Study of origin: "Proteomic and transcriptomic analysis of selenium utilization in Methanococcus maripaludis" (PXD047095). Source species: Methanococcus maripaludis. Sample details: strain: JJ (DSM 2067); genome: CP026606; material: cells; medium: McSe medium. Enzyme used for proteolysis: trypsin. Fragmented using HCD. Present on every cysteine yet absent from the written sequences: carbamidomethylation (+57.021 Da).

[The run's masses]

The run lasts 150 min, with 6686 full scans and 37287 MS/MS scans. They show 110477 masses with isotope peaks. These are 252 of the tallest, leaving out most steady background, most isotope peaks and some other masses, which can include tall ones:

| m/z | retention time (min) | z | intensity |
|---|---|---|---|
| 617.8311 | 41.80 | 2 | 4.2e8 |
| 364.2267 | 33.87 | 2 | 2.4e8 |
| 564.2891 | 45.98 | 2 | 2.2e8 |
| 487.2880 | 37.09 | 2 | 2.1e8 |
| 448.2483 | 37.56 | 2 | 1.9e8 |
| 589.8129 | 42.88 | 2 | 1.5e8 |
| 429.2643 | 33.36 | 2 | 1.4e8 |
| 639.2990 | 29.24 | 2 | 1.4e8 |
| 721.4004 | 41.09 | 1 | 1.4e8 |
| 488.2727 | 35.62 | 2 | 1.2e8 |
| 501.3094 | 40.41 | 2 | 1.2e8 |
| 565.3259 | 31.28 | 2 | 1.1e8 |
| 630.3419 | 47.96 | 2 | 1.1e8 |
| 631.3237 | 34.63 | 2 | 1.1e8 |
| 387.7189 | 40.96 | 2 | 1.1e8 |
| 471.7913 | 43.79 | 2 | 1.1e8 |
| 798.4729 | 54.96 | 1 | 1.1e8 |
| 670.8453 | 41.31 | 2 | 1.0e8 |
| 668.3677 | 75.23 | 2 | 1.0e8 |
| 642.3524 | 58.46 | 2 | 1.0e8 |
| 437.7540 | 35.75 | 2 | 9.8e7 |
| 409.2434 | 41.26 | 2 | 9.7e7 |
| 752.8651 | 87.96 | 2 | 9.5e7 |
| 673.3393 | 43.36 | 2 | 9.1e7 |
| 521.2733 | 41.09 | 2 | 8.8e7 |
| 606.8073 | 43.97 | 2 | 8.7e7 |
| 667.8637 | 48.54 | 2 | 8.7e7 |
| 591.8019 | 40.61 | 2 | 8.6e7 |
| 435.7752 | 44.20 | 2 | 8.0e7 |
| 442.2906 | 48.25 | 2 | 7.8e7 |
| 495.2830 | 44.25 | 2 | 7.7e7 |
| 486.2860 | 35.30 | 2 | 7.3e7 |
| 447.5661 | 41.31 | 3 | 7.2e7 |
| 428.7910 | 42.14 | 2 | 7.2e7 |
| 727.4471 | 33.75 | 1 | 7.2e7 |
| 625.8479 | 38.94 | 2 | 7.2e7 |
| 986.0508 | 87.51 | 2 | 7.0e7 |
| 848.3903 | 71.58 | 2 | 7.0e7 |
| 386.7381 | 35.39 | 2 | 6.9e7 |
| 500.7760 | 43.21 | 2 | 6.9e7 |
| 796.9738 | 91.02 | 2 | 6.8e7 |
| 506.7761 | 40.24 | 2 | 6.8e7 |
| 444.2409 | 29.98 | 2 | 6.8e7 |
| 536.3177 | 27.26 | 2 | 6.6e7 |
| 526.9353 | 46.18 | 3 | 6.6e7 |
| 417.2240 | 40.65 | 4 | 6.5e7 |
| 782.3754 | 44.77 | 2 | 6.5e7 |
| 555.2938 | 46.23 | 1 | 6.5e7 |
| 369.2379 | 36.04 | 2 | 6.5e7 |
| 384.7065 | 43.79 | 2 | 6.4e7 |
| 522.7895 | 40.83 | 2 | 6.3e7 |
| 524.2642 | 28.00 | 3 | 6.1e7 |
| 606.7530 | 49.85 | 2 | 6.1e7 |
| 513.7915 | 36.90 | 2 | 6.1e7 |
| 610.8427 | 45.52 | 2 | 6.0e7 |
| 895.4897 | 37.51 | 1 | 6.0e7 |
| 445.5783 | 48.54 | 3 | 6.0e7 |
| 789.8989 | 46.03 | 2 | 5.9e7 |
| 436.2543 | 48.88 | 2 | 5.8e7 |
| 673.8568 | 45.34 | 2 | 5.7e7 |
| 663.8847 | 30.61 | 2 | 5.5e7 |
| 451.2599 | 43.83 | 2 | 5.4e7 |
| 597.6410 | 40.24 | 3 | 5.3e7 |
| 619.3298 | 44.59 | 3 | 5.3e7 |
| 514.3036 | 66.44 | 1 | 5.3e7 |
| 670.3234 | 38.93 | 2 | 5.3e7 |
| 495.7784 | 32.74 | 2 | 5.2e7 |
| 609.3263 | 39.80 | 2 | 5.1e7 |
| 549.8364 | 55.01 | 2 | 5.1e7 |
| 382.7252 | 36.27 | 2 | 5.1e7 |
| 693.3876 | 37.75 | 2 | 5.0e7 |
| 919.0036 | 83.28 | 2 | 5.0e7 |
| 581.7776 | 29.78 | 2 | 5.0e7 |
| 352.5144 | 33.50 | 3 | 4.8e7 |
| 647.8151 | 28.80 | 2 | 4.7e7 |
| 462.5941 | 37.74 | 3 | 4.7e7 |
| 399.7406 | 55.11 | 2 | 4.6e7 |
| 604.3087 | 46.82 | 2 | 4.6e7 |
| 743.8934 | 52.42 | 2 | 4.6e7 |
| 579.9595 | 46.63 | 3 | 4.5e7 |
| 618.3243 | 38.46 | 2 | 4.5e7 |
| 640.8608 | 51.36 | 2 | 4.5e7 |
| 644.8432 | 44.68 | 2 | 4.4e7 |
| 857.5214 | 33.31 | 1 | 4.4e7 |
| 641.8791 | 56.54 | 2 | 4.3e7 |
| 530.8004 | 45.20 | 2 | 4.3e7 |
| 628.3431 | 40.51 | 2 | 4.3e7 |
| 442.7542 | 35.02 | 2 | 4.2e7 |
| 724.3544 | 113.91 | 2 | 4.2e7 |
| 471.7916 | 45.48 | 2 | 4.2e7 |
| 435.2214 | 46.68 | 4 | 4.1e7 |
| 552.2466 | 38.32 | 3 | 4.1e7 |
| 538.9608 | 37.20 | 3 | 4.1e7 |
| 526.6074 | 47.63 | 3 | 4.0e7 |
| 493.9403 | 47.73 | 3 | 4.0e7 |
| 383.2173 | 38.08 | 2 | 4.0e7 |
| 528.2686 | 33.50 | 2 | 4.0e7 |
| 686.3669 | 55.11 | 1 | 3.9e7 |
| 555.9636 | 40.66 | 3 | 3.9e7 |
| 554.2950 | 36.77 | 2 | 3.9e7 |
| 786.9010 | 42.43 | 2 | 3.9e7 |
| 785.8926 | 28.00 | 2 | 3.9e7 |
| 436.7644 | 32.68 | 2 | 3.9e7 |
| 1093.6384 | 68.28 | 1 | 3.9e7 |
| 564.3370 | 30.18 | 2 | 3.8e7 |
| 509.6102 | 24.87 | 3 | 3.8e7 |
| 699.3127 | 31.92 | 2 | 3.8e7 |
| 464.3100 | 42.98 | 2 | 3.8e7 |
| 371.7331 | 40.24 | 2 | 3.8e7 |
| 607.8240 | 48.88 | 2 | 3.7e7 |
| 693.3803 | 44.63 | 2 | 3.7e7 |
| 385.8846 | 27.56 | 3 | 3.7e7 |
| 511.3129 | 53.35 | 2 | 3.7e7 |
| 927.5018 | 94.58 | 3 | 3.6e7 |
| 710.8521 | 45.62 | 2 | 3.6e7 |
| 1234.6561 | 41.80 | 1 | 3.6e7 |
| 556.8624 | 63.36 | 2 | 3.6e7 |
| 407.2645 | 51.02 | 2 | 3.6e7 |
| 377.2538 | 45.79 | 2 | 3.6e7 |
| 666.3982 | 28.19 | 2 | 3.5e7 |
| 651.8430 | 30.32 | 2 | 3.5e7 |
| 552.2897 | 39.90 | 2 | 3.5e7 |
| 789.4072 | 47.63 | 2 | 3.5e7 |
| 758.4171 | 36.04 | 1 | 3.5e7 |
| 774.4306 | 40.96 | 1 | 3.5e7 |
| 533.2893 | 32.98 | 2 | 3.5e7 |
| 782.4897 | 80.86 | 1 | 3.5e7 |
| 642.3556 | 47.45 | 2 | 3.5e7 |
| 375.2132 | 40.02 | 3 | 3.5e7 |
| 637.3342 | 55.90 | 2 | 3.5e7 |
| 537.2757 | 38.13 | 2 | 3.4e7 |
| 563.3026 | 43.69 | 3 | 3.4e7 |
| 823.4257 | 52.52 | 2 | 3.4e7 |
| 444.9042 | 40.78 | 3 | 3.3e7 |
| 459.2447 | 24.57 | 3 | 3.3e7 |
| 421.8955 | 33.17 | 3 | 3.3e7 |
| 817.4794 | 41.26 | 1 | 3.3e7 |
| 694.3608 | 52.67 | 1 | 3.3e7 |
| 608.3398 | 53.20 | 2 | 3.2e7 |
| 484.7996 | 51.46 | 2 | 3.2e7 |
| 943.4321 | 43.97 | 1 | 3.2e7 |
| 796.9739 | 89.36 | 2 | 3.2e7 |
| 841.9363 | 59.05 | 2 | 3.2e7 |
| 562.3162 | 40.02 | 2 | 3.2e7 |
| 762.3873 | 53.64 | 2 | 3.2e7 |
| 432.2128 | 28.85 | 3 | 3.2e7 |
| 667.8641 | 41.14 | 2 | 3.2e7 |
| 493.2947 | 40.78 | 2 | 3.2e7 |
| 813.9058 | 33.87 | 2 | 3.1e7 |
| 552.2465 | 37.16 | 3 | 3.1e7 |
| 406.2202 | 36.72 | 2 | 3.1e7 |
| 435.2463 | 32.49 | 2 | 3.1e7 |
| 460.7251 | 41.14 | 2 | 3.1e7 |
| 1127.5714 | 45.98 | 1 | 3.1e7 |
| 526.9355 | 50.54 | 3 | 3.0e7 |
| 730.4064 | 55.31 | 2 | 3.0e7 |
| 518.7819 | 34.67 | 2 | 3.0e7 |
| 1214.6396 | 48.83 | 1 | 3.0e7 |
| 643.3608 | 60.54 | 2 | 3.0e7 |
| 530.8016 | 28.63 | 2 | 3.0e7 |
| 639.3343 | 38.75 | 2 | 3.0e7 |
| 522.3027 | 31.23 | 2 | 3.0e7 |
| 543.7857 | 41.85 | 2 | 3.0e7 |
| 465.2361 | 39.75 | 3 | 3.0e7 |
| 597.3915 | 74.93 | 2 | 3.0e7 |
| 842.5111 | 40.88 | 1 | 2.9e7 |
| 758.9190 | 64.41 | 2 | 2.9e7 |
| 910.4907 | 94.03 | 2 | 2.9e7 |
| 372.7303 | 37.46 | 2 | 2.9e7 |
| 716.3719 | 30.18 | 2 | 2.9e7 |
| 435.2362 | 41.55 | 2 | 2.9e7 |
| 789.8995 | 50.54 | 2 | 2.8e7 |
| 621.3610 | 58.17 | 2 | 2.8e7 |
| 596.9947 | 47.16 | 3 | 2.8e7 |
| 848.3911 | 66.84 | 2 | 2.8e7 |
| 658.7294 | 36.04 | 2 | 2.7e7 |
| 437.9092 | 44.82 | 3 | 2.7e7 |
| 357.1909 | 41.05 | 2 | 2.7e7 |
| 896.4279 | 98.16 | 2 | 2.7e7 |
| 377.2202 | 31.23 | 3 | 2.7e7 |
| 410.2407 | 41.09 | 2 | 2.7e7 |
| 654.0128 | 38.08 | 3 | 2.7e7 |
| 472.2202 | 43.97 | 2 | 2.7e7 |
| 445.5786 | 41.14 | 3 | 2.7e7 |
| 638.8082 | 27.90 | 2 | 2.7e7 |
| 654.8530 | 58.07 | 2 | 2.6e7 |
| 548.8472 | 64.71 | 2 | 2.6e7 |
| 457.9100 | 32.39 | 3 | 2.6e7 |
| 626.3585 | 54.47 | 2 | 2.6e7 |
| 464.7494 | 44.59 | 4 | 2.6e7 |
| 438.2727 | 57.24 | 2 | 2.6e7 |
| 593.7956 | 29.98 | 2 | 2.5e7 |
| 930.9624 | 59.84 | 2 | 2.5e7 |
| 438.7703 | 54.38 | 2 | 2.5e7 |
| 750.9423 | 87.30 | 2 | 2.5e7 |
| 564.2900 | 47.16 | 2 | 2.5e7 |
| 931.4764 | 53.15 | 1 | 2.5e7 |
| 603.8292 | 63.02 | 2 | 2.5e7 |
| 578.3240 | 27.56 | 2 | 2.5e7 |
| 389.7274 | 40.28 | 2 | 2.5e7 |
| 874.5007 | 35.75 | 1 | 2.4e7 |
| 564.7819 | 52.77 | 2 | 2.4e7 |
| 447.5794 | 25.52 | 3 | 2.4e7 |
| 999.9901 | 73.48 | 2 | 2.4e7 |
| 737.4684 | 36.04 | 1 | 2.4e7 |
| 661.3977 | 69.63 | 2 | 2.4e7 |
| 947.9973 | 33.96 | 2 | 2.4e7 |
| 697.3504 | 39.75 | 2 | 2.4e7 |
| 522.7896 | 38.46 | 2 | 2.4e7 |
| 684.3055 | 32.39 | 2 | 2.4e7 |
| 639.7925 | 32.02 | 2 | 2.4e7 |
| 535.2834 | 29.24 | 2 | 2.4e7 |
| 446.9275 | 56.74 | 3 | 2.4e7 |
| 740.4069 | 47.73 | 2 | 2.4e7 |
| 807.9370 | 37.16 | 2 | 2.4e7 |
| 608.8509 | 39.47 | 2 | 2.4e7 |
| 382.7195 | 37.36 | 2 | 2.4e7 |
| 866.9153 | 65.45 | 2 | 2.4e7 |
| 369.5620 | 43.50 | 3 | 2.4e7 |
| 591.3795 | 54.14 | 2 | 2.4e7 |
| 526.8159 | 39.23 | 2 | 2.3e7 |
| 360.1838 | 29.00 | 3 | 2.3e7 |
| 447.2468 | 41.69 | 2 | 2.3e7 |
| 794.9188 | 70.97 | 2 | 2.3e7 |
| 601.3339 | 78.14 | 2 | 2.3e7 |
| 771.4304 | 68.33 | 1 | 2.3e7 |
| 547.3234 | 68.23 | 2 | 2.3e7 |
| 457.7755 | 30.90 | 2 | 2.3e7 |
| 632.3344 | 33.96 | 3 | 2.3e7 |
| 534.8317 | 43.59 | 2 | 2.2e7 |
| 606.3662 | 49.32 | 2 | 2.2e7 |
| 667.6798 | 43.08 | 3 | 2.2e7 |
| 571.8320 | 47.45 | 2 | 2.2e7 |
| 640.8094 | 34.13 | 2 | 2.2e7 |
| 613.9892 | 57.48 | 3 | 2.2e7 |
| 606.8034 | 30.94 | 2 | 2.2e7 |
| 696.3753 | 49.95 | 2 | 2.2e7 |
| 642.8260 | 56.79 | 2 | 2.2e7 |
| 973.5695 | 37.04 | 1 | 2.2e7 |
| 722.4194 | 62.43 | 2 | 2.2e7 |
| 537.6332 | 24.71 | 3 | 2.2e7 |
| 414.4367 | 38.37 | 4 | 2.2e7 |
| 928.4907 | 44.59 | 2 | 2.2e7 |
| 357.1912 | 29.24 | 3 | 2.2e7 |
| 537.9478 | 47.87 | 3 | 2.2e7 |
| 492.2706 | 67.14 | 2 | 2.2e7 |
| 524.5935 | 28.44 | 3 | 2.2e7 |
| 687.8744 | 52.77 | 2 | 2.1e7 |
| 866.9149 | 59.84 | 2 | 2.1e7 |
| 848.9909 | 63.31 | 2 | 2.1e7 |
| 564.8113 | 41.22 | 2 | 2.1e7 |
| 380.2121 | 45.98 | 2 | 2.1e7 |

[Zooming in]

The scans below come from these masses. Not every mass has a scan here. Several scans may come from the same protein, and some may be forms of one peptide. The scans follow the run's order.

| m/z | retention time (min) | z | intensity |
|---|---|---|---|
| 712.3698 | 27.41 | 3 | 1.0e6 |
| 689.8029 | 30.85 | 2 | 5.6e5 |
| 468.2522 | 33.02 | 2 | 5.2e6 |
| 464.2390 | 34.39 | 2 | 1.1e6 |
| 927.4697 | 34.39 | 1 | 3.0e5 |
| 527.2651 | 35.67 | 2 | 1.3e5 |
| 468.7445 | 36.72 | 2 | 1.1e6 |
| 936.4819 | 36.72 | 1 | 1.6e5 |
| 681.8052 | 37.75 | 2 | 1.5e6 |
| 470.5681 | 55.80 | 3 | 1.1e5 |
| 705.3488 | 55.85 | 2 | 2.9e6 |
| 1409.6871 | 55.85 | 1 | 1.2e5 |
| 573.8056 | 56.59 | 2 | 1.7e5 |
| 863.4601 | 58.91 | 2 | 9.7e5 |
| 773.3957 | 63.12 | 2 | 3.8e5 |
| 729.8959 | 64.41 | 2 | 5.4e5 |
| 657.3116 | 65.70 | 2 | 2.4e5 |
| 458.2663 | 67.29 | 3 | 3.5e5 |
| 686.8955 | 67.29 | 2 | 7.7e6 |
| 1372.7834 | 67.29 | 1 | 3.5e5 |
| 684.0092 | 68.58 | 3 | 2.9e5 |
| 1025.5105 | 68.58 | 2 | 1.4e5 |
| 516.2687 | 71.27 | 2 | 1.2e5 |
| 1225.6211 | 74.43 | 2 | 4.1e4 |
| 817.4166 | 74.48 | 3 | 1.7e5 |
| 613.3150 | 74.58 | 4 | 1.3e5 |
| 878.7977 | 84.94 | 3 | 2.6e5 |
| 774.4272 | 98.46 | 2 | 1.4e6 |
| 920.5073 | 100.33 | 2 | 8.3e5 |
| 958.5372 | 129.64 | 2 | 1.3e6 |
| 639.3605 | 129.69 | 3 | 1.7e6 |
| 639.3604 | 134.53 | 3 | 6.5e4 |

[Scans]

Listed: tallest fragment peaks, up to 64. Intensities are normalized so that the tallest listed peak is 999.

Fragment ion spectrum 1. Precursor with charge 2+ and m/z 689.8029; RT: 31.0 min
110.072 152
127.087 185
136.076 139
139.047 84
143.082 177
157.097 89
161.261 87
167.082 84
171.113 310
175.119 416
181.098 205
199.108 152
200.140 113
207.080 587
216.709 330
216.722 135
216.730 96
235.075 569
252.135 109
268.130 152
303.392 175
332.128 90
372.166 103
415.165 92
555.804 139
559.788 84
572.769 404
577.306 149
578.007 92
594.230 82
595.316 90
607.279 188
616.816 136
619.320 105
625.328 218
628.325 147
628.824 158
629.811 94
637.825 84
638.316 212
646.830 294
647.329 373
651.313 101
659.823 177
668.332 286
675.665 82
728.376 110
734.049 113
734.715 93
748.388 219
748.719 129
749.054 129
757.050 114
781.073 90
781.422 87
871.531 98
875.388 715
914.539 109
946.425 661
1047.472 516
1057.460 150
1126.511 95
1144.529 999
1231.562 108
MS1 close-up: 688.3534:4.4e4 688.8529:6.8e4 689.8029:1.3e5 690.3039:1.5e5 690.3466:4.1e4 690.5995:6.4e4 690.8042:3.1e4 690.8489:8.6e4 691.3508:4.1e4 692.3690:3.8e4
Peptide: M[Oxidation]SPTAGESTYYR (99%)
Ion assignments: 175.119 [y1], 875.388 [y7], 946.425 [y8], 1047.472 [y9], 1144.529 [y10], 572.769 [y10(2+)], 1231.562 [y11], 235.075 [b2], 332.128 [b3], 1126.511 [y10-H2O], 607.279 [y11-H2O(2+)], 268.130 [b3-CH4SO], 415.165 [b4-H2O], 207.080 [a2], 171.113 [internal PT-CO], 181.098 [internal PT-H2O], 199.108 [internal PT], 136.076 [imm Y]

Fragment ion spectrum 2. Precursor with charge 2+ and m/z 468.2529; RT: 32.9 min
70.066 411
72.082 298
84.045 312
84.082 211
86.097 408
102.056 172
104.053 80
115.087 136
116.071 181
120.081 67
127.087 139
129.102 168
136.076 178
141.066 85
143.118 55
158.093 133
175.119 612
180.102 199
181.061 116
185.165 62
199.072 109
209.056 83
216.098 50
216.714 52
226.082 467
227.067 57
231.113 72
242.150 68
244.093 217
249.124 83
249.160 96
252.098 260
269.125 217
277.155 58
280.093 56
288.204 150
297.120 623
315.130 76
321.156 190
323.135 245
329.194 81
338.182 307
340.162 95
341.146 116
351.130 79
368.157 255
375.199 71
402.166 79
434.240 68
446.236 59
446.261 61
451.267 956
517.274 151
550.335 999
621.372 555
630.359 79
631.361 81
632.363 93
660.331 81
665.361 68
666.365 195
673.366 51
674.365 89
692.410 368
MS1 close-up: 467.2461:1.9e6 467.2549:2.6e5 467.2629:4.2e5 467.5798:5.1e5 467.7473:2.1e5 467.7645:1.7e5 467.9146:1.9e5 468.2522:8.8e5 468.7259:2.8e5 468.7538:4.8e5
Peptide: ENAAVLYR (99%)
Ion assignments: 175.119 [y1], 338.182 [y2], 451.267 [y3], 550.335 [y4], 621.372 [y5], 692.410 [y6], 244.093 [b2], 315.130 [b3], 158.093 [y1-NH3], 321.156 [y2-NH3], 434.240 [y3-NH3], 226.082 [b2-H2O], 227.067 [b2-NH3], 297.120 [b3-H2O], 368.157 [b4-H2O], 102.056 [a1], 216.098 [a2], 242.150 [internal AAV], 249.160 [internal LY-CO], 277.155 [internal LY], 72.082 [imm V], 84.045 [imm E-H2O], 86.097 [imm L/I], 136.076 [imm Y]

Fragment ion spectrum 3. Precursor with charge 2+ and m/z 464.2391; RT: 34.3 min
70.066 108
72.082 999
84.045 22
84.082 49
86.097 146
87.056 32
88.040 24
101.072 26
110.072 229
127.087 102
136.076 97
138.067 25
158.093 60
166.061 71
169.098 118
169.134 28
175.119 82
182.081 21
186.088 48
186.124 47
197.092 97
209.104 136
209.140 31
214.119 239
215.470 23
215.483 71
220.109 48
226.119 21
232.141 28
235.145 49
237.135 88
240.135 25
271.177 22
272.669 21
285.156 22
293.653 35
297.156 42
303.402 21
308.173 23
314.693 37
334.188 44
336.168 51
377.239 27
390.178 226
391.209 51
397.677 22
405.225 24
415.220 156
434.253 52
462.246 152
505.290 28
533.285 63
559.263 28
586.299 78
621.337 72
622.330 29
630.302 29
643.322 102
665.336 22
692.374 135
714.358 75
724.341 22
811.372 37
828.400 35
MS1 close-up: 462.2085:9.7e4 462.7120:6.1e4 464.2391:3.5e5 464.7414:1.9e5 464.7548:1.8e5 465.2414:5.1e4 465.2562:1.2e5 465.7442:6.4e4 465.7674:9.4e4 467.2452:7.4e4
Peptide: VNAGPVHAY (99%)
Ion assignments: 182.081 [y1], 390.178 [y3], 586.299 [y5], 293.653 [y5(2+)], 643.322 [y6], 714.358 [y7], 828.400 [y8], 214.119 [b2], 285.156 [b3], 811.372 [y8-NH3], 197.092 [b2-NH3], 186.124 [a2], 158.093 [internal NA-CO], 186.088 [internal NA], 209.104 [internal HA], 209.140 [internal VH-CO], 226.119 [internal AGP], 237.135 [internal VH], 308.173 [internal VHA], 334.188 [internal PVH], 391.209 [internal GPVH], 405.225 [internal PVHA], 70.066 [imm P], 72.082 [imm V], 87.056 [imm N], 110.072 [imm H], 136.076 [imm Y]

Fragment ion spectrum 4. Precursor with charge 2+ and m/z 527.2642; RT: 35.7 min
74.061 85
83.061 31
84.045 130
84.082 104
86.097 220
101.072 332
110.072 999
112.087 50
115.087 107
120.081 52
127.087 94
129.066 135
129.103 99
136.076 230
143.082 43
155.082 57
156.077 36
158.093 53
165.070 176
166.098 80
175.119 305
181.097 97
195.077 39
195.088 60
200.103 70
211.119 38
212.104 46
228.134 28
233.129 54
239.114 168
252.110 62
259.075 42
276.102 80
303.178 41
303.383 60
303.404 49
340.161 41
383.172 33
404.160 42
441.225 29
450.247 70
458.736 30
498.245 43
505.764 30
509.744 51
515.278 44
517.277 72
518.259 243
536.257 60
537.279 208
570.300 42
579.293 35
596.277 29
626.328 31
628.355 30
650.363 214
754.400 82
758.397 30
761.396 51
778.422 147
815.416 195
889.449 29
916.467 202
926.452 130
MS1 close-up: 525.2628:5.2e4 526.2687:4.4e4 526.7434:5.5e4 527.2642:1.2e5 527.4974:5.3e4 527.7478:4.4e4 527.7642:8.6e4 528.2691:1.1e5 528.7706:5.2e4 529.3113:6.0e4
Peptide: M[Oxidation]QQLSFQR (99%)
Ion assignments: 175.119 [y1], 303.178 [y2], 450.247 [y3], 537.279 [y4], 650.363 [y5], 778.422 [y6], 276.102 [b2], 404.160 [b3], 158.093 [y1-NH3], 761.396 [y6-NH3], 889.449 [y7-NH3], 212.104 [b2-CH4SO], 259.075 [b2-NH3], 340.161 [b3-CH4SO], 518.259 [precursor-H2O(2+)], 84.045 [imm Q-NH3], 86.097 [imm L/I], 101.072 [imm Q], 112.087 [imm R-NH3], 120.081 [imm F]

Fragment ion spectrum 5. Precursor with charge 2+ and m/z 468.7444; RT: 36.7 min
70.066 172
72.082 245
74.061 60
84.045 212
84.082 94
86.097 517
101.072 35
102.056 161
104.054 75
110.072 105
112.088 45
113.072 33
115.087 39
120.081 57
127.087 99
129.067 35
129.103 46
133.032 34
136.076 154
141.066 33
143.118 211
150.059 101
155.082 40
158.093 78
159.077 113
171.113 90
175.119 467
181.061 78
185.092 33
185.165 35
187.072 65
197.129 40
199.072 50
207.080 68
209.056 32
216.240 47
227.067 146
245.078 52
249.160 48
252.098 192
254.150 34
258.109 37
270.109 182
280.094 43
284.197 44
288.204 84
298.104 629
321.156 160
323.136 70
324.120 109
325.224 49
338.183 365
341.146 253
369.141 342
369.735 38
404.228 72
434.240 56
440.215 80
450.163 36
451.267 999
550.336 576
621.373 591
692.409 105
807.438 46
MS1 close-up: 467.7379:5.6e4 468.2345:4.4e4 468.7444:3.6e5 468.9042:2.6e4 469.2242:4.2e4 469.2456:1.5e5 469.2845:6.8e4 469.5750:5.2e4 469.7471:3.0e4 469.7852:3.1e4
Compared with scan 2, this peptide measures about 0.98 Da heavier. Recurring here: scan 2's y1, y2, y3, y4, y5 and y6. Shifted by that mass: scan 2's b2 to 245.078.
Peptide: EN[Deamidated]AAVLYR (99%)
Ion assignments: 175.119 [y1], 338.183 [y2], 451.267 [y3], 550.336 [y4], 621.373 [y5], 692.409 [y6], 807.438 [y7], 245.078 [b2], 158.093 [y1-NH3], 321.156 [y2-NH3], 434.240 [y3-NH3], 227.067 [b2-H2O], 298.104 [b3-H2O], 369.141 [b4-H2O], 102.056 [a1], 143.118 [internal AV-CO], 159.077 [internal N[Deamidated]A-CO], 171.113 [internal AV], 187.072 [internal N[Deamidated]A], 258.109 [internal N[Deamidated]AA], 284.197 [internal AVL], 72.082 [imm V], 84.045 [imm E-H2O], 86.097 [imm L/I], 112.088 [imm R-NH3], 136.076 [imm Y]

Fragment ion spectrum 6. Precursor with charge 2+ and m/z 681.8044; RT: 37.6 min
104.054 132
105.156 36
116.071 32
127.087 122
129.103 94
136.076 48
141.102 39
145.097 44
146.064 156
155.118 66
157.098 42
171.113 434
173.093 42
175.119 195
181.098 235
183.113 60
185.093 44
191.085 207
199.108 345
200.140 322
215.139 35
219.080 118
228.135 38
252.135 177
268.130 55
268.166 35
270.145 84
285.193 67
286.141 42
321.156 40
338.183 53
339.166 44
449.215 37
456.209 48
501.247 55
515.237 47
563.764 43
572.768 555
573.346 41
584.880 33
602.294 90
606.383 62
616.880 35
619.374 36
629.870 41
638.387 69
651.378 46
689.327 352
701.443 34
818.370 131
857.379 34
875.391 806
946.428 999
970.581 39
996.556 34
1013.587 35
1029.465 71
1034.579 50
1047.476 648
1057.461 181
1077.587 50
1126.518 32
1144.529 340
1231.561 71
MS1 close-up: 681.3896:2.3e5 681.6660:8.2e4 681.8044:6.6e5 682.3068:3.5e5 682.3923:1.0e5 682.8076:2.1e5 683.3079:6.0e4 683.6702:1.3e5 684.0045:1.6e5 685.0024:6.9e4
Against scan 1, this peptide measures about 16.00 Da lighter. Shared peaks include that scan's y1, y7, y8, y9, y10, y10(2+) and y11. Shifted by that mass: that scan's b2 to 219.080.
Peptide: MSPTAGESTYYR (99%)
Ion assignments: 175.119 [y1], 338.183 [y2], 501.247 [y3], 602.294 [y4], 689.327 [y5], 818.370 [y6], 875.391 [y7], 946.428 [y8], 1047.476 [y9], 1144.529 [y10], 572.768 [y10(2+)], 1231.561 [y11], 219.080 [b2], 321.156 [y2-NH3], 857.379 [y7-H2O], 1029.465 [y9-H2O], 515.237 [y9-H2O(2+)], 1126.518 [y10-H2O], 563.764 [y10-H2O(2+)], 191.085 [a2], 145.097 [internal TA-CO], 157.098 [internal SP-CO], 171.113 [internal PT-CO], 173.093 [internal TA], 181.098 [internal PT-H2O], 185.093 [internal SP], 199.108 [internal PT], 252.135 [internal PTA-H2O], 268.130 [internal SPT-H2O], 270.145 [internal PTA], 286.141 [internal SPT], 456.209 [internal PTAGE], 104.054 [imm M], 136.076 [imm Y]

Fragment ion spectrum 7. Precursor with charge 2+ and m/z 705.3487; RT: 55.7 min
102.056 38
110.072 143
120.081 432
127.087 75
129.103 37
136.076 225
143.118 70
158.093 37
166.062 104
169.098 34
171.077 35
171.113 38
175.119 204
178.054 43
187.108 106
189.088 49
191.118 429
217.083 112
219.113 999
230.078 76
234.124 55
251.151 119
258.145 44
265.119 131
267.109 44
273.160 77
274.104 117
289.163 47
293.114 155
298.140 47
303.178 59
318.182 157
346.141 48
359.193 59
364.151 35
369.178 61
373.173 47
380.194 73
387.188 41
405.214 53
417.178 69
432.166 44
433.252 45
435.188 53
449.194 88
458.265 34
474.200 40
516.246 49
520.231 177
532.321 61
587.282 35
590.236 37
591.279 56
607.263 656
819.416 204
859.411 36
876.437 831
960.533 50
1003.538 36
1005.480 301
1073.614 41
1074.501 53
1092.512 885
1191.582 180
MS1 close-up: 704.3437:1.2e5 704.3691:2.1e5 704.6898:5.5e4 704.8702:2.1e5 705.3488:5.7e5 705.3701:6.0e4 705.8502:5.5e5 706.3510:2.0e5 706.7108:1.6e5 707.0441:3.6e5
Peptide: FAVSEGIVSACNR (99%)
Ion assignments: 175.119 [y1], 289.163 [y2], 449.194 [y3], 520.231 [y4], 607.263 [y5], 819.416 [y7], 876.437 [y8], 1005.480 [y9], 1092.512 [y10], 1191.582 [y11], 219.113 [b2], 318.182 [b3], 405.214 [b4], 591.279 [b6], 158.093 [y1-NH3], 432.166 [y3-NH3], 590.236 [y5-NH3], 859.411 [y8-NH3], 1074.501 [y10-H2O], 516.246 [b5-H2O], 191.118 [a2], 143.118 [internal AV-CO], 169.098 [internal VS-H2O], 171.113 [internal AV], 187.108 [internal VS], 189.088 [internal SE-CO], 217.083 [internal SE], 258.145 [internal AVS], 274.104 [internal SEG], 373.173 [internal VSEG], 387.188 [internal AVSE], 102.056 [imm E], 120.081 [imm F]

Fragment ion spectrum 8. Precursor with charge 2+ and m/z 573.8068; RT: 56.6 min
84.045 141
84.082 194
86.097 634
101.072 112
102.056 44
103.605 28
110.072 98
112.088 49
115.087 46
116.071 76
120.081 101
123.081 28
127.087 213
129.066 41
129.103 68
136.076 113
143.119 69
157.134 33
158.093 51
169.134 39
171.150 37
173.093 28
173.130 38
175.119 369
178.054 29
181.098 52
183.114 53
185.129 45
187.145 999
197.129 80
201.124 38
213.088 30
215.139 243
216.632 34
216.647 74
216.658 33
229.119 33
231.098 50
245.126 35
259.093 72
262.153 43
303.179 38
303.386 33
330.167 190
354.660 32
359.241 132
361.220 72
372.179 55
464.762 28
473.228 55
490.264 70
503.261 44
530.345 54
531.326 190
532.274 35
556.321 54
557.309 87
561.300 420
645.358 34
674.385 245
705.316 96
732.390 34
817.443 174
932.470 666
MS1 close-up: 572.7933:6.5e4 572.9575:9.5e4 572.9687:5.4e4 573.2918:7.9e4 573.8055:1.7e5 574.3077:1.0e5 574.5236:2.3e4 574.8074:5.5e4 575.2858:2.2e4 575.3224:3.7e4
Peptide: TLDE[Methyl]IAEVSR (90%)
Ion assignments: 175.119 [y1], 262.153 [y2], 361.220 [y3], 490.264 [y4], 561.300 [y5], 674.385 [y6], 817.443 [y7], 932.470 [y8], 215.139 [b2], 330.167 [b3], 473.228 [b4], 158.093 [y1-NH3], 245.126 [y2-NH3], 197.129 [b2-H2O], 187.145 [a2], 157.134 [internal IA-CO], 185.129 [internal IA], 201.124 [internal LD-CO], 229.119 [internal LD], 231.098 [internal DE[Methyl]-CO], 259.093 [internal DE[Methyl]], 372.179 [internal LDE[Methyl]], 84.045 [imm E-H2O], 86.097 [imm L/I], 102.056 [imm E], 112.088 [imm R-NH3]

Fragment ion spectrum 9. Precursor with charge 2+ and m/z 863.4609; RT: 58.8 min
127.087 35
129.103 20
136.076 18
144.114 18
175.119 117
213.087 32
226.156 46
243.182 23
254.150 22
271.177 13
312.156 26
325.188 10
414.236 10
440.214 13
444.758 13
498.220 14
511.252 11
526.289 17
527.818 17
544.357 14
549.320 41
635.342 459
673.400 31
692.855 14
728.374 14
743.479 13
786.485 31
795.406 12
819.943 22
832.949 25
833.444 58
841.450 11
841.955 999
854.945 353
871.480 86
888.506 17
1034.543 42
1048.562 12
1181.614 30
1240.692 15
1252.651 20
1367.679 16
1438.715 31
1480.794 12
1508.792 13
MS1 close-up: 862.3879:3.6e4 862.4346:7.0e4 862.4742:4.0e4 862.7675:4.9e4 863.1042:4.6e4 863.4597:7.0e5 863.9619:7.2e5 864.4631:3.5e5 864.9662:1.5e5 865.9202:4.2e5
Peptide: [Carbamyl]-KVADAFYPRPVTYR (20%); alternatively K[Carbamyl]VADAFYPRPVTYR (20%)
Same sequence; the site is what is uncertain.
Ion assignments (first sequence): 175.119 [y1], 888.506 [y7], 444.758 [y7(2+)], 526.289 [y8(2+)], 692.855 [y11(2+)], 728.374 [y12(2+)], 271.177 [b2], 871.480 [y7-NH3], 1034.543 [y8-NH3], 1181.614 [y9-NH3], 1252.651 [y10-NH3], 1367.679 [y11-NH3], 1438.715 [y12-NH3], 254.150 [b2-NH3], 325.188 [b3-NH3], 440.214 [b4-NH3], 511.252 [b5-NH3], 144.114 [a1], 243.182 [a2], 854.945 [precursor-NH3(2+)], 136.076 [imm Y]

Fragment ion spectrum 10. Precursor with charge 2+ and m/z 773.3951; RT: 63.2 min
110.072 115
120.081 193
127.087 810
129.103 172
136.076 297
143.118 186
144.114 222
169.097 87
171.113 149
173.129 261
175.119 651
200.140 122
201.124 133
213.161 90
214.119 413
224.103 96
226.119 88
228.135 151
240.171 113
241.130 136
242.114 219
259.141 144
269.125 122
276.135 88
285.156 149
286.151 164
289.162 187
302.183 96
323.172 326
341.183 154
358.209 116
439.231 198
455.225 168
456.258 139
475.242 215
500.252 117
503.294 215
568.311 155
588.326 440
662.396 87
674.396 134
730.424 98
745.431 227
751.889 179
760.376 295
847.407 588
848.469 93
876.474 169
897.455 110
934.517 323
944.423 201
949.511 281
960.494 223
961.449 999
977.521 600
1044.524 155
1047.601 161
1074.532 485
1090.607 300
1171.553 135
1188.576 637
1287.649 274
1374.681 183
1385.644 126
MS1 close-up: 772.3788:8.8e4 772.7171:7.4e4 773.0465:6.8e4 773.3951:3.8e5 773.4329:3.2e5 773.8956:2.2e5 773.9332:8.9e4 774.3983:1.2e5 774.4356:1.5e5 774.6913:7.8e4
Peptide: K[Carbamyl]SVNLNSGDLWNR (70%); alternatively [Carbamyl]-KSVNLNSGDLWNR (20%)
Same sequence; the site is what is uncertain.
Ion assignments (first sequence): 175.119 [y1], 289.162 [y2], 475.242 [y3], 588.326 [y4], 760.376 [y6], 847.407 [y7], 961.449 [y8], 1074.532 [y9], 1188.576 [y10], 1287.649 [y11], 1374.681 [y12], 259.141 [b2], 358.209 [b3], 944.423 [y8-NH3], 1171.553 [y10-NH3], 241.130 [b2-H2O], 242.114 [b2-NH3], 341.183 [b3-NH3], 455.225 [b4-NH3], 568.311 [b5-NH3], 144.114 [a1], 200.140 [internal NL-CO], 214.119 [internal VN], 228.135 [internal NL]

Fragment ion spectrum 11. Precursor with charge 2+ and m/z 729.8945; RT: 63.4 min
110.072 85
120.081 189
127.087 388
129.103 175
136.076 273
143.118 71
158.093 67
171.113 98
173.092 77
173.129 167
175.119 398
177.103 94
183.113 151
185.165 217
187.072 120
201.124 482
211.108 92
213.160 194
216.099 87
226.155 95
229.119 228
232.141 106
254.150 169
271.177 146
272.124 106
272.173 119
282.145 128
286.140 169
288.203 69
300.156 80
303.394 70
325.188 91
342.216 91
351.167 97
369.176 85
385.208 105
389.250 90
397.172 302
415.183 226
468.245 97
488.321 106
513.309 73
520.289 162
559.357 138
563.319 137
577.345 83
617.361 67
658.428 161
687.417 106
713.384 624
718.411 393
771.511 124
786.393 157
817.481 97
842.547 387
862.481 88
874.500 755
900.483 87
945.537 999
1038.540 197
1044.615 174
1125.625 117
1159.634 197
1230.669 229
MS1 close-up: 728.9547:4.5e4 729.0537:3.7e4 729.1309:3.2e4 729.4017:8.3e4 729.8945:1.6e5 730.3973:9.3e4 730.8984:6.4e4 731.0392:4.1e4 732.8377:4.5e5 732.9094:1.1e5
Peptide: EVADVAGVTEVTIR (99%)
Ion assignments: 175.119 [y1], 288.203 [y2], 389.250 [y3], 488.321 [y4], 617.361 [y5], 718.411 [y6], 817.481 [y7], 874.500 [y8], 945.537 [y9], 1044.615 [y10], 1159.634 [y11], 1230.669 [y12], 229.119 [b2], 300.156 [b3], 415.183 [b4], 158.093 [y1-NH3], 271.177 [y2-NH3], 211.108 [b2-H2O], 282.145 [b3-H2O], 397.172 [b4-H2O], 201.124 [a2], 143.118 [internal VA-CO], 171.113 [internal VA], 187.072 [internal AD], 286.140 [internal VAD], 385.208 [internal VADV]

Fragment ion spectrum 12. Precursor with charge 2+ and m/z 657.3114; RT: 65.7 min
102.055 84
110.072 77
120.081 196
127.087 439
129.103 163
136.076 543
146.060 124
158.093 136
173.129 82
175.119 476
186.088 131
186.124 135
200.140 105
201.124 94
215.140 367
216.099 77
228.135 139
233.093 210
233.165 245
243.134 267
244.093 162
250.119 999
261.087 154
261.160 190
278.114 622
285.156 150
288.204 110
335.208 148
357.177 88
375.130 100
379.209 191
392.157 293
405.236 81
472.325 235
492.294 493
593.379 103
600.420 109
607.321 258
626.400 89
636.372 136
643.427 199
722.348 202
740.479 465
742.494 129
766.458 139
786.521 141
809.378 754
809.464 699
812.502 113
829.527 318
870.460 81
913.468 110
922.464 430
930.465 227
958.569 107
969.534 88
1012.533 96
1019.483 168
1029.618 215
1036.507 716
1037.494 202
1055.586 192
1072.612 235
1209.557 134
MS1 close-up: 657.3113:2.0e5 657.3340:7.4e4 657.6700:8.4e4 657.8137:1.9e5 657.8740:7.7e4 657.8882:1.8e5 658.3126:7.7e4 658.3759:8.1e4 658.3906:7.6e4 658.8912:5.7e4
Peptide: NYNLSDDIGFR (99%)
Ion assignments: 175.119 [y1], 379.209 [y3], 492.294 [y4], 607.321 [y5], 722.348 [y6], 809.378 [y7], 922.464 [y8], 1036.507 [y9], 278.114 [b2], 392.157 [b3], 158.093 [y1-NH3], 1019.483 [y9-NH3], 261.087 [b2-NH3], 375.130 [b3-NH3], 250.119 [a2], 173.129 [internal LS-CO], 200.140 [internal NL-CO], 201.124 [internal LS], 228.135 [internal NL], 120.081 [imm F], 136.076 [imm Y]

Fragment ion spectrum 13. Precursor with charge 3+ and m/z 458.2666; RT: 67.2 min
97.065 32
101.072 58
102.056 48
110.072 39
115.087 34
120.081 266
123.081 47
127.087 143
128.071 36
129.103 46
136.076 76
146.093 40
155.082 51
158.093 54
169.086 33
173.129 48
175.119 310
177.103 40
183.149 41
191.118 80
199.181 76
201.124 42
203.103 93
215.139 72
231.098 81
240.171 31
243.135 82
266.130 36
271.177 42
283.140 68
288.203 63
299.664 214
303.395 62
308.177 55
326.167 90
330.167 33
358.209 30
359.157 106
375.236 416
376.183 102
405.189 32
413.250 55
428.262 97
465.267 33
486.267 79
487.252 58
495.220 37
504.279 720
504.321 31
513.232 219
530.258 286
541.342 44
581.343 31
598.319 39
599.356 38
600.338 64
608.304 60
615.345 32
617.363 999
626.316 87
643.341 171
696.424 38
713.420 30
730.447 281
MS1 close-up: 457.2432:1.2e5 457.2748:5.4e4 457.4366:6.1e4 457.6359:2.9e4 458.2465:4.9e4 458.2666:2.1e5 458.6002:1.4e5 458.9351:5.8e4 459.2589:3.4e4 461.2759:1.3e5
Peptide: TEQK[Carbamyl]IILESIR (90%)
Ion assignments: 175.119 [y1], 288.203 [y2], 375.236 [y3], 504.279 [y4], 617.363 [y5], 730.447 [y6], 231.098 [b2], 359.157 [b3], 530.258 [b4], 643.341 [b5], 158.093 [y1-NH3], 271.177 [y2-NH3], 358.209 [y3-NH3], 486.267 [y4-H2O], 487.252 [y4-NH3], 599.356 [y5-H2O], 600.338 [y5-NH3], 713.420 [y6-NH3], 513.232 [b4-NH3], 626.316 [b5-NH3], 203.103 [a2], 615.345 [a5], 173.129 [internal SI-CO], 201.124 [internal SI], 215.139 [internal LE-CO], 243.135 [internal LE], 330.167 [internal LES], 413.250 [internal QK[Carbamyl]I], 101.072 [imm Q], 102.056 [imm E]

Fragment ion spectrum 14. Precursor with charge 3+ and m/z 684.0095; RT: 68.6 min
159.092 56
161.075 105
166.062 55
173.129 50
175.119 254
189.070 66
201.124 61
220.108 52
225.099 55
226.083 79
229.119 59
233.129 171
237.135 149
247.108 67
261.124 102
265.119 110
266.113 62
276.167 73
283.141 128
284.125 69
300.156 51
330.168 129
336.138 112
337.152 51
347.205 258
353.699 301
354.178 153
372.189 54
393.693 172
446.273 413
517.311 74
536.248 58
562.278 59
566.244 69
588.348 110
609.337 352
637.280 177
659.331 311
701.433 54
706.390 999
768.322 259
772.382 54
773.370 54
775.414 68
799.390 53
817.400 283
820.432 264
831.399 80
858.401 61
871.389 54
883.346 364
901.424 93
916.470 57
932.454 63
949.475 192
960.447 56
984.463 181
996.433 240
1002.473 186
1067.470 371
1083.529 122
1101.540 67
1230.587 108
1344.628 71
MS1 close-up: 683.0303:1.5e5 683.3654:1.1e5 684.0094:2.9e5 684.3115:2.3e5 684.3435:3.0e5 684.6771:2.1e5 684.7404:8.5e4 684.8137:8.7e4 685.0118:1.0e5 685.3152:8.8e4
Peptide: GMFLVHSETVENPYVATR (99%)
Ion assignments: 175.119 [y1], 276.167 [y2], 347.205 [y3], 446.273 [y4], 609.337 [y5], 706.390 [y6], 353.699 [y6(2+)], 820.432 [y7], 949.475 [y8], 189.070 [b2], 336.138 [b3], 772.382 [b7], 901.424 [b8], 1002.473 [b9], 1101.540 [b10], 1230.587 [b11], 1344.628 [b12], 932.454 [y8-NH3], 984.463 [b9-H2O], 1083.529 [b10-H2O], 161.075 [a2], 173.129 [internal TV-CO], 201.124 [internal TV], 225.099 [internal HS], 229.119 [internal VE], 233.129 [internal PY-CO], 237.135 [internal VH], 261.124 [internal PY], 330.168 [internal ETV]

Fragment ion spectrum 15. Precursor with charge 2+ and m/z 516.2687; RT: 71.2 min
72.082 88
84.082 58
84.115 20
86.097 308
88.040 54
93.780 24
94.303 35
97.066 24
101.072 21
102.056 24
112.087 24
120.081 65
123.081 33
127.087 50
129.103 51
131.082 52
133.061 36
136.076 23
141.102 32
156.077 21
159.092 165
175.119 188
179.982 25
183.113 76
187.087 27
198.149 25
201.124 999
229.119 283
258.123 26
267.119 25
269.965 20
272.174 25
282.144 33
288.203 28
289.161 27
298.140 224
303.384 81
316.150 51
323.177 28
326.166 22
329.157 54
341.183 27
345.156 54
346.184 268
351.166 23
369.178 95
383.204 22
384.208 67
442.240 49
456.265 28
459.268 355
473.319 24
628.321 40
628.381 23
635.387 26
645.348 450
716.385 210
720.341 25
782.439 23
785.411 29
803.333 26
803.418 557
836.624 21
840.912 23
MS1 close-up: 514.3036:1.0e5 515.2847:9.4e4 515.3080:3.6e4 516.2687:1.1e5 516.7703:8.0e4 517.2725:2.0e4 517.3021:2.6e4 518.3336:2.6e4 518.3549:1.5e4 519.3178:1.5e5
Peptide: DLSAWLGNR (99%)
Ion assignments: 175.119 [y1], 289.161 [y2], 346.184 [y3], 459.268 [y4], 645.348 [y5], 323.177 [y5(2+)], 716.385 [y6], 803.418 [y7], 229.119 [b2], 316.150 [b3], 329.157 [y3-NH3], 442.240 [y4-NH3], 628.321 [y5-NH3], 785.411 [y7-H2O], 298.140 [b3-H2O], 369.178 [b4-H2O], 88.040 [a1], 201.124 [a2], 258.123 [internal AW], 345.156 [internal SAW], 86.097 [imm L/I], 112.087 [imm R-NH3], 159.092 [imm W]

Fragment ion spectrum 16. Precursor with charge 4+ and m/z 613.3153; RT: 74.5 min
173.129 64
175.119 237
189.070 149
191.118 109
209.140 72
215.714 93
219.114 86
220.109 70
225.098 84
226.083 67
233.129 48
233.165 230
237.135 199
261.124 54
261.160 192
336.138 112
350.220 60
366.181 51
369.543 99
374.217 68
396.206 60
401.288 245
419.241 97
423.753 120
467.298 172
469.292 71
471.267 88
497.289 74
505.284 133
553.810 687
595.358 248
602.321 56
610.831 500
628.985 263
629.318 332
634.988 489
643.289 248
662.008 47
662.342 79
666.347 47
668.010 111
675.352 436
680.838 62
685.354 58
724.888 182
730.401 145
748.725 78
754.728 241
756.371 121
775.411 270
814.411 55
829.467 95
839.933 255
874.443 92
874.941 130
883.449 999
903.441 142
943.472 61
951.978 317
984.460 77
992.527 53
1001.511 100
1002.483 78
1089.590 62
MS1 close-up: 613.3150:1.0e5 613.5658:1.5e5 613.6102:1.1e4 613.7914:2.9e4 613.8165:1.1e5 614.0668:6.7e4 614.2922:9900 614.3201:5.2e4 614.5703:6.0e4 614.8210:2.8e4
Against scan 14, the neutral mass is about 400.23 Da heavier. Shared peaks include scan 14's b2, b3 and y1. Shifted by that mass, divided by the ion's charge: scan 14's y6(2+) to 553.810 (y9(2+) here).
Peptide: GMFLVHSETVENPYVATRPFR (99%)
Ion assignments: 175.119 [y1], 419.241 [y3], 374.217 [y6(2+)], 423.753 [y7(2+)], 505.284 [y8(2+)], 553.810 [y9(2+)], 369.543 [y9(3+)], 610.831 [y10(2+)], 675.352 [y11(2+)], 724.888 [y12(2+)], 775.411 [y13(2+)], 839.933 [y14(2+)], 883.449 [y15(2+)], 951.978 [y16(2+)], 634.988 [y16(3+)], 1001.511 [y17(2+)], 668.010 [y17(3+)], 754.728 [y19(3+)], 189.070 [b2], 336.138 [b3], 685.354 [b6], 730.401 [y6-NH3], 829.467 [y7-NH3], 992.527 [y8-NH3], 1089.590 [y9-NH3], 602.321 [y10-NH3(2+)], 666.347 [y11-H2O(2+)], 874.443 [y15-H2O(2+)], 874.941 [y15-NH3(2+)], 943.472 [y16-NH3(2+)], 984.460 [b9-H2O], 209.140 [internal VH-CO], 225.098 [internal HS], 233.129 [internal PY-CO], 233.165 [internal FL-CO], 237.135 [internal VH], 261.124 [internal PY], 261.160 [internal FL], 350.220 [internal LVH], 497.289 [internal FLVH]

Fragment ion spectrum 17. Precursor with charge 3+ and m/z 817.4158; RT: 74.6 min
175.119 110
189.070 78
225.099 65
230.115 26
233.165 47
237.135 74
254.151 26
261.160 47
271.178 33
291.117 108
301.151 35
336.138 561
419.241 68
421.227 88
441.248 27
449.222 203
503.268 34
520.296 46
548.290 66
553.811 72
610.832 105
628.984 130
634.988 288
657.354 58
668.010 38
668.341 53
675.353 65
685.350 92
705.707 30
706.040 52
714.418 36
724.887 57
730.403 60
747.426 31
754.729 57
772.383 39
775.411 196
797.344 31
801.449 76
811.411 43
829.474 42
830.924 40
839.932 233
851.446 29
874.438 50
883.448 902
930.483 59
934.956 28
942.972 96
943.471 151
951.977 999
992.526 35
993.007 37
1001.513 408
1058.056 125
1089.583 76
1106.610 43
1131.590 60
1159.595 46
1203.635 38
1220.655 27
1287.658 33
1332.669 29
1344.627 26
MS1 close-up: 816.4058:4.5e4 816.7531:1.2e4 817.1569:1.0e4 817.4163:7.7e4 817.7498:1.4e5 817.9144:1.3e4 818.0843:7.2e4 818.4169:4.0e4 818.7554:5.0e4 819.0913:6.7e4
Same neutral mass as scan 16, in a different charge state and at about the same time. Recurring here: scan 16's y11(2+), y12(2+), y13(2+), y14(2+), y15(2+), y16(2+), y17(2+) and y19(3+).
Peptide: GMFLVHSETVENPYVATRPFR (99%)
Ion assignments: 175.119 [y1], 419.241 [y3], 747.426 [y6], 1106.610 [y9], 553.811 [y9(2+)], 1220.655 [y10], 610.832 [y10(2+)], 675.353 [y11(2+)], 724.887 [y12(2+)], 775.411 [y13(2+)], 839.932 [y14(2+)], 883.448 [y15(2+)], 951.977 [y16(2+)], 1001.513 [y17(2+)], 1058.056 [y18(2+)], 705.707 [y18(3+)], 1131.590 [y19(2+)], 754.729 [y19(3+)], 189.070 [b2], 336.138 [b3], 449.222 [b4], 548.290 [b5], 685.350 [b6], 772.383 [b7], 1344.627 [b12], 730.403 [y6-NH3], 829.474 [y7-NH3], 992.526 [y8-NH3], 1089.583 [y9-NH3], 1203.635 [y10-NH3], 1332.669 [y11-NH3], 830.924 [y14-H2O(2+)], 874.438 [y15-H2O(2+)], 942.972 [y16-H2O(2+)], 943.471 [y16-NH3(2+)], 993.007 [y17-NH3(2+)], 421.227 [a4], 520.296 [a5], 657.354 [a6], 811.411 [precursor-H2O(3+)], 225.099 [internal HS], 233.165 [internal FL-CO], 237.135 [internal VH], 261.160 [internal FL], 706.040 [y18(3+) 13C]

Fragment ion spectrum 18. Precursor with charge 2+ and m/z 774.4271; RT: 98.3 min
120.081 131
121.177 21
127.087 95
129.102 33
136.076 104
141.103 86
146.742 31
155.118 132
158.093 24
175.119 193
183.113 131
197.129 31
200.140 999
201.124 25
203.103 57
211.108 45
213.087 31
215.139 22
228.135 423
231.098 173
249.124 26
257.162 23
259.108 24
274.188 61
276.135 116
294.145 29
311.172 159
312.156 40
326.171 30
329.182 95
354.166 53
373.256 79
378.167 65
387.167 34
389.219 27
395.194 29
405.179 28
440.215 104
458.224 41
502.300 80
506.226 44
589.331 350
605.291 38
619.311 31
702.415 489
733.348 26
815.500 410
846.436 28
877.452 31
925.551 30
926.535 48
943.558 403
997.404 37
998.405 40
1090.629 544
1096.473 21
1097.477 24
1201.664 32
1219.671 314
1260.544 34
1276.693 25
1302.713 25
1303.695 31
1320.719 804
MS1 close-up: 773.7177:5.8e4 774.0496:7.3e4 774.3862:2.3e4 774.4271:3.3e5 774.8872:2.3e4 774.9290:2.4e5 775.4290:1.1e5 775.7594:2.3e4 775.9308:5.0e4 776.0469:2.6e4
Peptide: NITEFQILSEVVR (99%)
Ion assignments: 175.119 [y1], 274.188 [y2], 373.256 [y3], 502.300 [y4], 589.331 [y5], 702.415 [y6], 815.500 [y7], 943.558 [y8], 1090.629 [y9], 1219.671 [y10], 1320.719 [y11], 228.135 [b2], 329.182 [b3], 458.224 [b4], 605.291 [b5], 733.348 [b6], 846.436 [b7], 158.093 [y1-NH3], 257.162 [y2-NH3], 925.551 [y8-H2O], 926.535 [y8-NH3], 1201.664 [y10-H2O], 1302.713 [y11-H2O], 1303.695 [y11-NH3], 211.108 [b2-NH3], 311.172 [b3-H2O], 312.156 [b3-NH3], 440.215 [b4-H2O], 200.140 [a2], 183.113 [internal LS-H2O], 197.129 [internal IT-H2O], 201.124 [internal LS], 203.103 [internal TE-CO], 213.087 [internal TE-H2O], 215.139 [internal IT], 231.098 [internal TE], 276.135 [internal FQ], 378.167 [internal TEF], 387.167 [internal EFQ-H2O], 389.219 [internal FQI], 405.179 [internal EFQ], 506.226 [internal TEFQ], 120.081 [imm F]

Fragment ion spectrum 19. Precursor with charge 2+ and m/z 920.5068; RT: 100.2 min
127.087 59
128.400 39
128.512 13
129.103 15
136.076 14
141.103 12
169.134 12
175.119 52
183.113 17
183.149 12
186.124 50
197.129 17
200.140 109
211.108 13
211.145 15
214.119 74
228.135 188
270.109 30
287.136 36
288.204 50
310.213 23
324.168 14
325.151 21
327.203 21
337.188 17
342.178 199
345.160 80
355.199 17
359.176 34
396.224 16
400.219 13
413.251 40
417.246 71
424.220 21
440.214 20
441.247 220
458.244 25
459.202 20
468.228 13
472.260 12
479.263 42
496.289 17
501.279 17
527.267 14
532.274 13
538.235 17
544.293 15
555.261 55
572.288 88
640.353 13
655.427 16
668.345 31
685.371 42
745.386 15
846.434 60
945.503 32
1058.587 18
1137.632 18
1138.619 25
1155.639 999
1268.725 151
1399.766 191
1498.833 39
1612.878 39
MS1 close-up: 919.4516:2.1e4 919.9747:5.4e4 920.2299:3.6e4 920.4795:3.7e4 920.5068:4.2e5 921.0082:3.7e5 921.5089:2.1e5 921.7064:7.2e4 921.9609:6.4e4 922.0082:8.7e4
Peptide: NINVMIPLVTNVDEIR (99%)
Ion assignments: 175.119 [y1], 288.204 [y2], 417.246 [y3], 532.274 [y4], 745.386 [y6], 846.434 [y7], 945.503 [y8], 1058.587 [y9], 1155.639 [y10], 1268.725 [y11], 1399.766 [y12], 1498.833 [y13], 1612.878 [y14], 228.135 [b2], 342.178 [b3], 441.247 [b4], 572.288 [b5], 685.371 [b6], 400.219 [y3-NH3], 1137.632 [y10-H2O], 1138.619 [y10-NH3], 211.108 [b2-NH3], 324.168 [b3-H2O], 325.151 [b3-NH3], 424.220 [b4-NH3], 555.261 [b5-NH3], 668.345 [b6-NH3], 200.140 [a2], 413.251 [a4], 544.293 [a5], 183.149 [internal IP-CO], 186.124 [internal NV-CO], 211.145 [internal IP], 214.119 [internal NV], 310.213 [internal PLV], 327.203 [internal INV], 345.160 [internal NVM], 458.244 [internal INVM]

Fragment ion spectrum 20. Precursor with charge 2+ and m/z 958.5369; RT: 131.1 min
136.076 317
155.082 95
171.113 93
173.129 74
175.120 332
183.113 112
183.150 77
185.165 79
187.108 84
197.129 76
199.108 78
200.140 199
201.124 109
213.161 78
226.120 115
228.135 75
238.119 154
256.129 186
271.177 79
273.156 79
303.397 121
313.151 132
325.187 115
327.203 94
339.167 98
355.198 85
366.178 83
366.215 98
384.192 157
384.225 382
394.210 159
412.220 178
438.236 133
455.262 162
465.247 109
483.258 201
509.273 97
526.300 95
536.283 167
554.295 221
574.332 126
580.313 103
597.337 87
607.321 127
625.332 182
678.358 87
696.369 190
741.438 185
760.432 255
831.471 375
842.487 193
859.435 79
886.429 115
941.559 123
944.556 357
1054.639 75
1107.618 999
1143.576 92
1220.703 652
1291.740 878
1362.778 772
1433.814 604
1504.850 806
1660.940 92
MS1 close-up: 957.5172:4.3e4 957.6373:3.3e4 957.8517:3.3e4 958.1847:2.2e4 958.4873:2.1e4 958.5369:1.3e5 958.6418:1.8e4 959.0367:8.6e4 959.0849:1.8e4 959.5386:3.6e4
Peptide: GPTGVAAAAIYIASVLQGTR (99%)
Ion assignments: 175.120 [y1], 574.332 [y5], 760.432 [y7], 831.471 [y8], 944.556 [y9], 1107.618 [y10], 1220.703 [y11], 1291.740 [y12], 1362.778 [y13], 1433.814 [y14], 1504.850 [y15], 1660.940 [y17], 155.082 [b2], 256.129 [b3], 313.151 [b4], 412.220 [b5], 483.258 [b6], 554.295 [b7], 625.332 [b8], 696.369 [b9], 238.119 [b3-H2O], 394.210 [b5-H2O], 465.247 [b6-H2O], 536.283 [b7-H2O], 607.321 [b8-H2O], 678.358 [b9-H2O], 228.135 [a3], 384.225 [a5], 455.262 [a6], 526.300 [a7], 597.337 [a8], 171.113 [internal VA], 185.165 [internal VL-CO], 187.108 [internal SV], 199.108 [internal PT], 213.161 [internal VL], 327.203 [internal AAAI], 355.198 [internal PTGV], 136.076 [imm Y]

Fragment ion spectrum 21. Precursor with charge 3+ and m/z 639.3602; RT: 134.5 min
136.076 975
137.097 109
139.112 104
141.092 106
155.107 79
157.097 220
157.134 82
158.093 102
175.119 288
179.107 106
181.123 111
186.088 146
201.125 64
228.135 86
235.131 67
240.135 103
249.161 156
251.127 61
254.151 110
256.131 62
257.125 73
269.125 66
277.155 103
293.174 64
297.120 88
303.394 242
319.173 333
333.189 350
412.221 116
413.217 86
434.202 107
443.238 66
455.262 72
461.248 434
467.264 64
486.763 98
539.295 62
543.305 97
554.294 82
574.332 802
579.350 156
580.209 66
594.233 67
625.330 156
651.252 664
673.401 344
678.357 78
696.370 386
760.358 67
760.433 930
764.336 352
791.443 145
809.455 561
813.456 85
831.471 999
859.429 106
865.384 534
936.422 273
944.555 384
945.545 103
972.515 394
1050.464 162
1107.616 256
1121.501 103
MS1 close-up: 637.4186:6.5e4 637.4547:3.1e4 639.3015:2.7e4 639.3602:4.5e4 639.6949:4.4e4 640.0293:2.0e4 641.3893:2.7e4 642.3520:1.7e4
The same neutral mass as scan 20, in a different charge state, but 3 min later. The peaks in common include that scan's b8, b9, y1, y5, y7, y8, y9 and y10.
Peptide: GPTGVAAAAIYIASVLQGTR (99%)
Ion assignments: 175.119 [y1], 333.189 [y3], 461.248 [y4], 574.332 [y5], 673.401 [y6], 760.433 [y7], 831.471 [y8], 944.555 [y9], 1107.616 [y10], 256.131 [b3], 412.221 [b5], 554.294 [b7], 625.330 [b8], 696.370 [b9], 809.455 [b10], 972.515 [b11], 158.093 [y1-NH3], 443.238 [y4-H2O], 813.456 [y8-H2O], 678.357 [b9-H2O], 791.443 [b10-H2O], 228.135 [a3], 157.097 [internal GV], 186.088 [internal QG], 249.161 [internal IY-CO], 277.155 [internal IY], 136.076 [imm Y]

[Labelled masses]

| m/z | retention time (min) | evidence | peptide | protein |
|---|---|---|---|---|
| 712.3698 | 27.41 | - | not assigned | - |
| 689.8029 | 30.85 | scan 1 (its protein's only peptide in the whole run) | M[Oxidation]SPTAGESTYYR | rpo5 (rests on one peptide) |
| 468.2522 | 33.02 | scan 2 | ENAAVLYR | tfb |
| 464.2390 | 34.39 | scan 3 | VNAGPVHAY | aroB' |
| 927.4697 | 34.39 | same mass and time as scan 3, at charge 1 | VNAGPVHAY | aroB' |
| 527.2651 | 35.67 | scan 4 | M[Oxidation]QQLSFQR | Alpha-amylase (A0A2L1CDB5) |
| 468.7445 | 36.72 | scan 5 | EN[Deamidated]AAVLYR | tfb |
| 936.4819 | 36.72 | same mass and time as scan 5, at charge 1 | EN[Deamidated]AAVLYR | tfb |
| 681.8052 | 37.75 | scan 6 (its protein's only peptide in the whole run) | MSPTAGESTYYR | rpo5 (rests on one peptide) |
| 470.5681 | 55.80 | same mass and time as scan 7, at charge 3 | FAVSEGIVSACNR | Putative transcriptional regulator (A0A7J9PFP6) |
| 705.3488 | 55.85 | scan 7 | FAVSEGIVSACNR | Putative transcriptional regulator (A0A7J9PFP6) |
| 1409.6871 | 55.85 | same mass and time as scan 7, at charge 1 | FAVSEGIVSACNR | Putative transcriptional regulator (A0A7J9PFP6) |
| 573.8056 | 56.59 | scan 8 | TLDE[Methyl]IAEVSR | tfb |
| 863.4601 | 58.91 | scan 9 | [Carbamyl]-KVADAFYPRPVTYR (only a guess) | Phosphoenolpyruvate synthase (A0A7J9P402), if the peptide is right |
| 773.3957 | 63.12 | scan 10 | K[Carbamyl]SVNLNSGDLWNR (site uncertain) | Alpha-amylase (A0A2L1CDB5) |
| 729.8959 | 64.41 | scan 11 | EVADVAGVTEVTIR | tfb |
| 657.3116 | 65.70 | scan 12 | NYNLSDDIGFR | Alpha-amylase (A0A2L1CDB5) |
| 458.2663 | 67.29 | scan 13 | TEQK[Carbamyl]IILESIR | Phosphoenolpyruvate synthase (A0A7J9P402) |
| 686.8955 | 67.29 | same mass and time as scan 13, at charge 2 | TEQK[Carbamyl]IILESIR | Phosphoenolpyruvate synthase (A0A7J9P402) |
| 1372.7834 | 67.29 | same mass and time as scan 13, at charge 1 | TEQK[Carbamyl]IILESIR | Phosphoenolpyruvate synthase (A0A7J9P402) |
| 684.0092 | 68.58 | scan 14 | GMFLVHSETVENPYVATR | aroB' |
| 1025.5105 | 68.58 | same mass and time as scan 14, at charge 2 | GMFLVHSETVENPYVATR | aroB' |
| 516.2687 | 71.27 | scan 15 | DLSAWLGNR | Alpha-amylase (A0A2L1CDB5) |
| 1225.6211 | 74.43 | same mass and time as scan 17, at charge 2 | GMFLVHSETVENPYVATRPFR | aroB' |
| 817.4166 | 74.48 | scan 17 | GMFLVHSETVENPYVATRPFR | aroB' |
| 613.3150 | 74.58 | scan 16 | GMFLVHSETVENPYVATRPFR | aroB' |
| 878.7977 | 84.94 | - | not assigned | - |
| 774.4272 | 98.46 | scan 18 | NITEFQILSEVVR | Putative transcriptional regulator (A0A7J9PFP6) |
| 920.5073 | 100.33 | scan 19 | NINVMIPLVTNVDEIR | Phosphoenolpyruvate synthase (A0A7J9P402) |
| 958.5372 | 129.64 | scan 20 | GPTGVAAAAIYIASVLQGTR | tfb |
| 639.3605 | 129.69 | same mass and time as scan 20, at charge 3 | GPTGVAAAAIYIASVLQGTR | tfb |
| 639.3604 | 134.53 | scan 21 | GPTGVAAAAIYIASVLQGTR | tfb |

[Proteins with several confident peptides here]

- Scans 2, 5, 8, 11, 20 and 21: 4 peptides of Transcription initiation factor IIB (tfb, Q6M176). These scans cover residues 173-180, 213-222, 286-305 and 310-323 of its 339 residues.
- Scans 3, 14, 16 and 17: 3 peptides of 3-dehydroquinate synthase (aroB', Q6M1B0). These scans cover residues 223-252 of its 361 residues.
- Scans 4, 10, 12 and 15: 4 peptides of Alpha-amylase (HNP87_000439, A0A2L1CDB5). These scans cover residues 17-29, 194-204 and 302-318 of its 407 residues.
- Scans 7 and 18: 2 peptides of Putative transcriptional regulator (HNP90_000962, A0A7J9PFP6). These scans cover residues 5-17 and 212-224 of its 269 residues.
- Scans 13 and 19: 2 peptides of Phosphoenolpyruvate synthase (HNP85_000802, A0A7J9P402). These scans cover residues 596-611 and 745-755 of its 758 residues. Scan 9 may belong here too.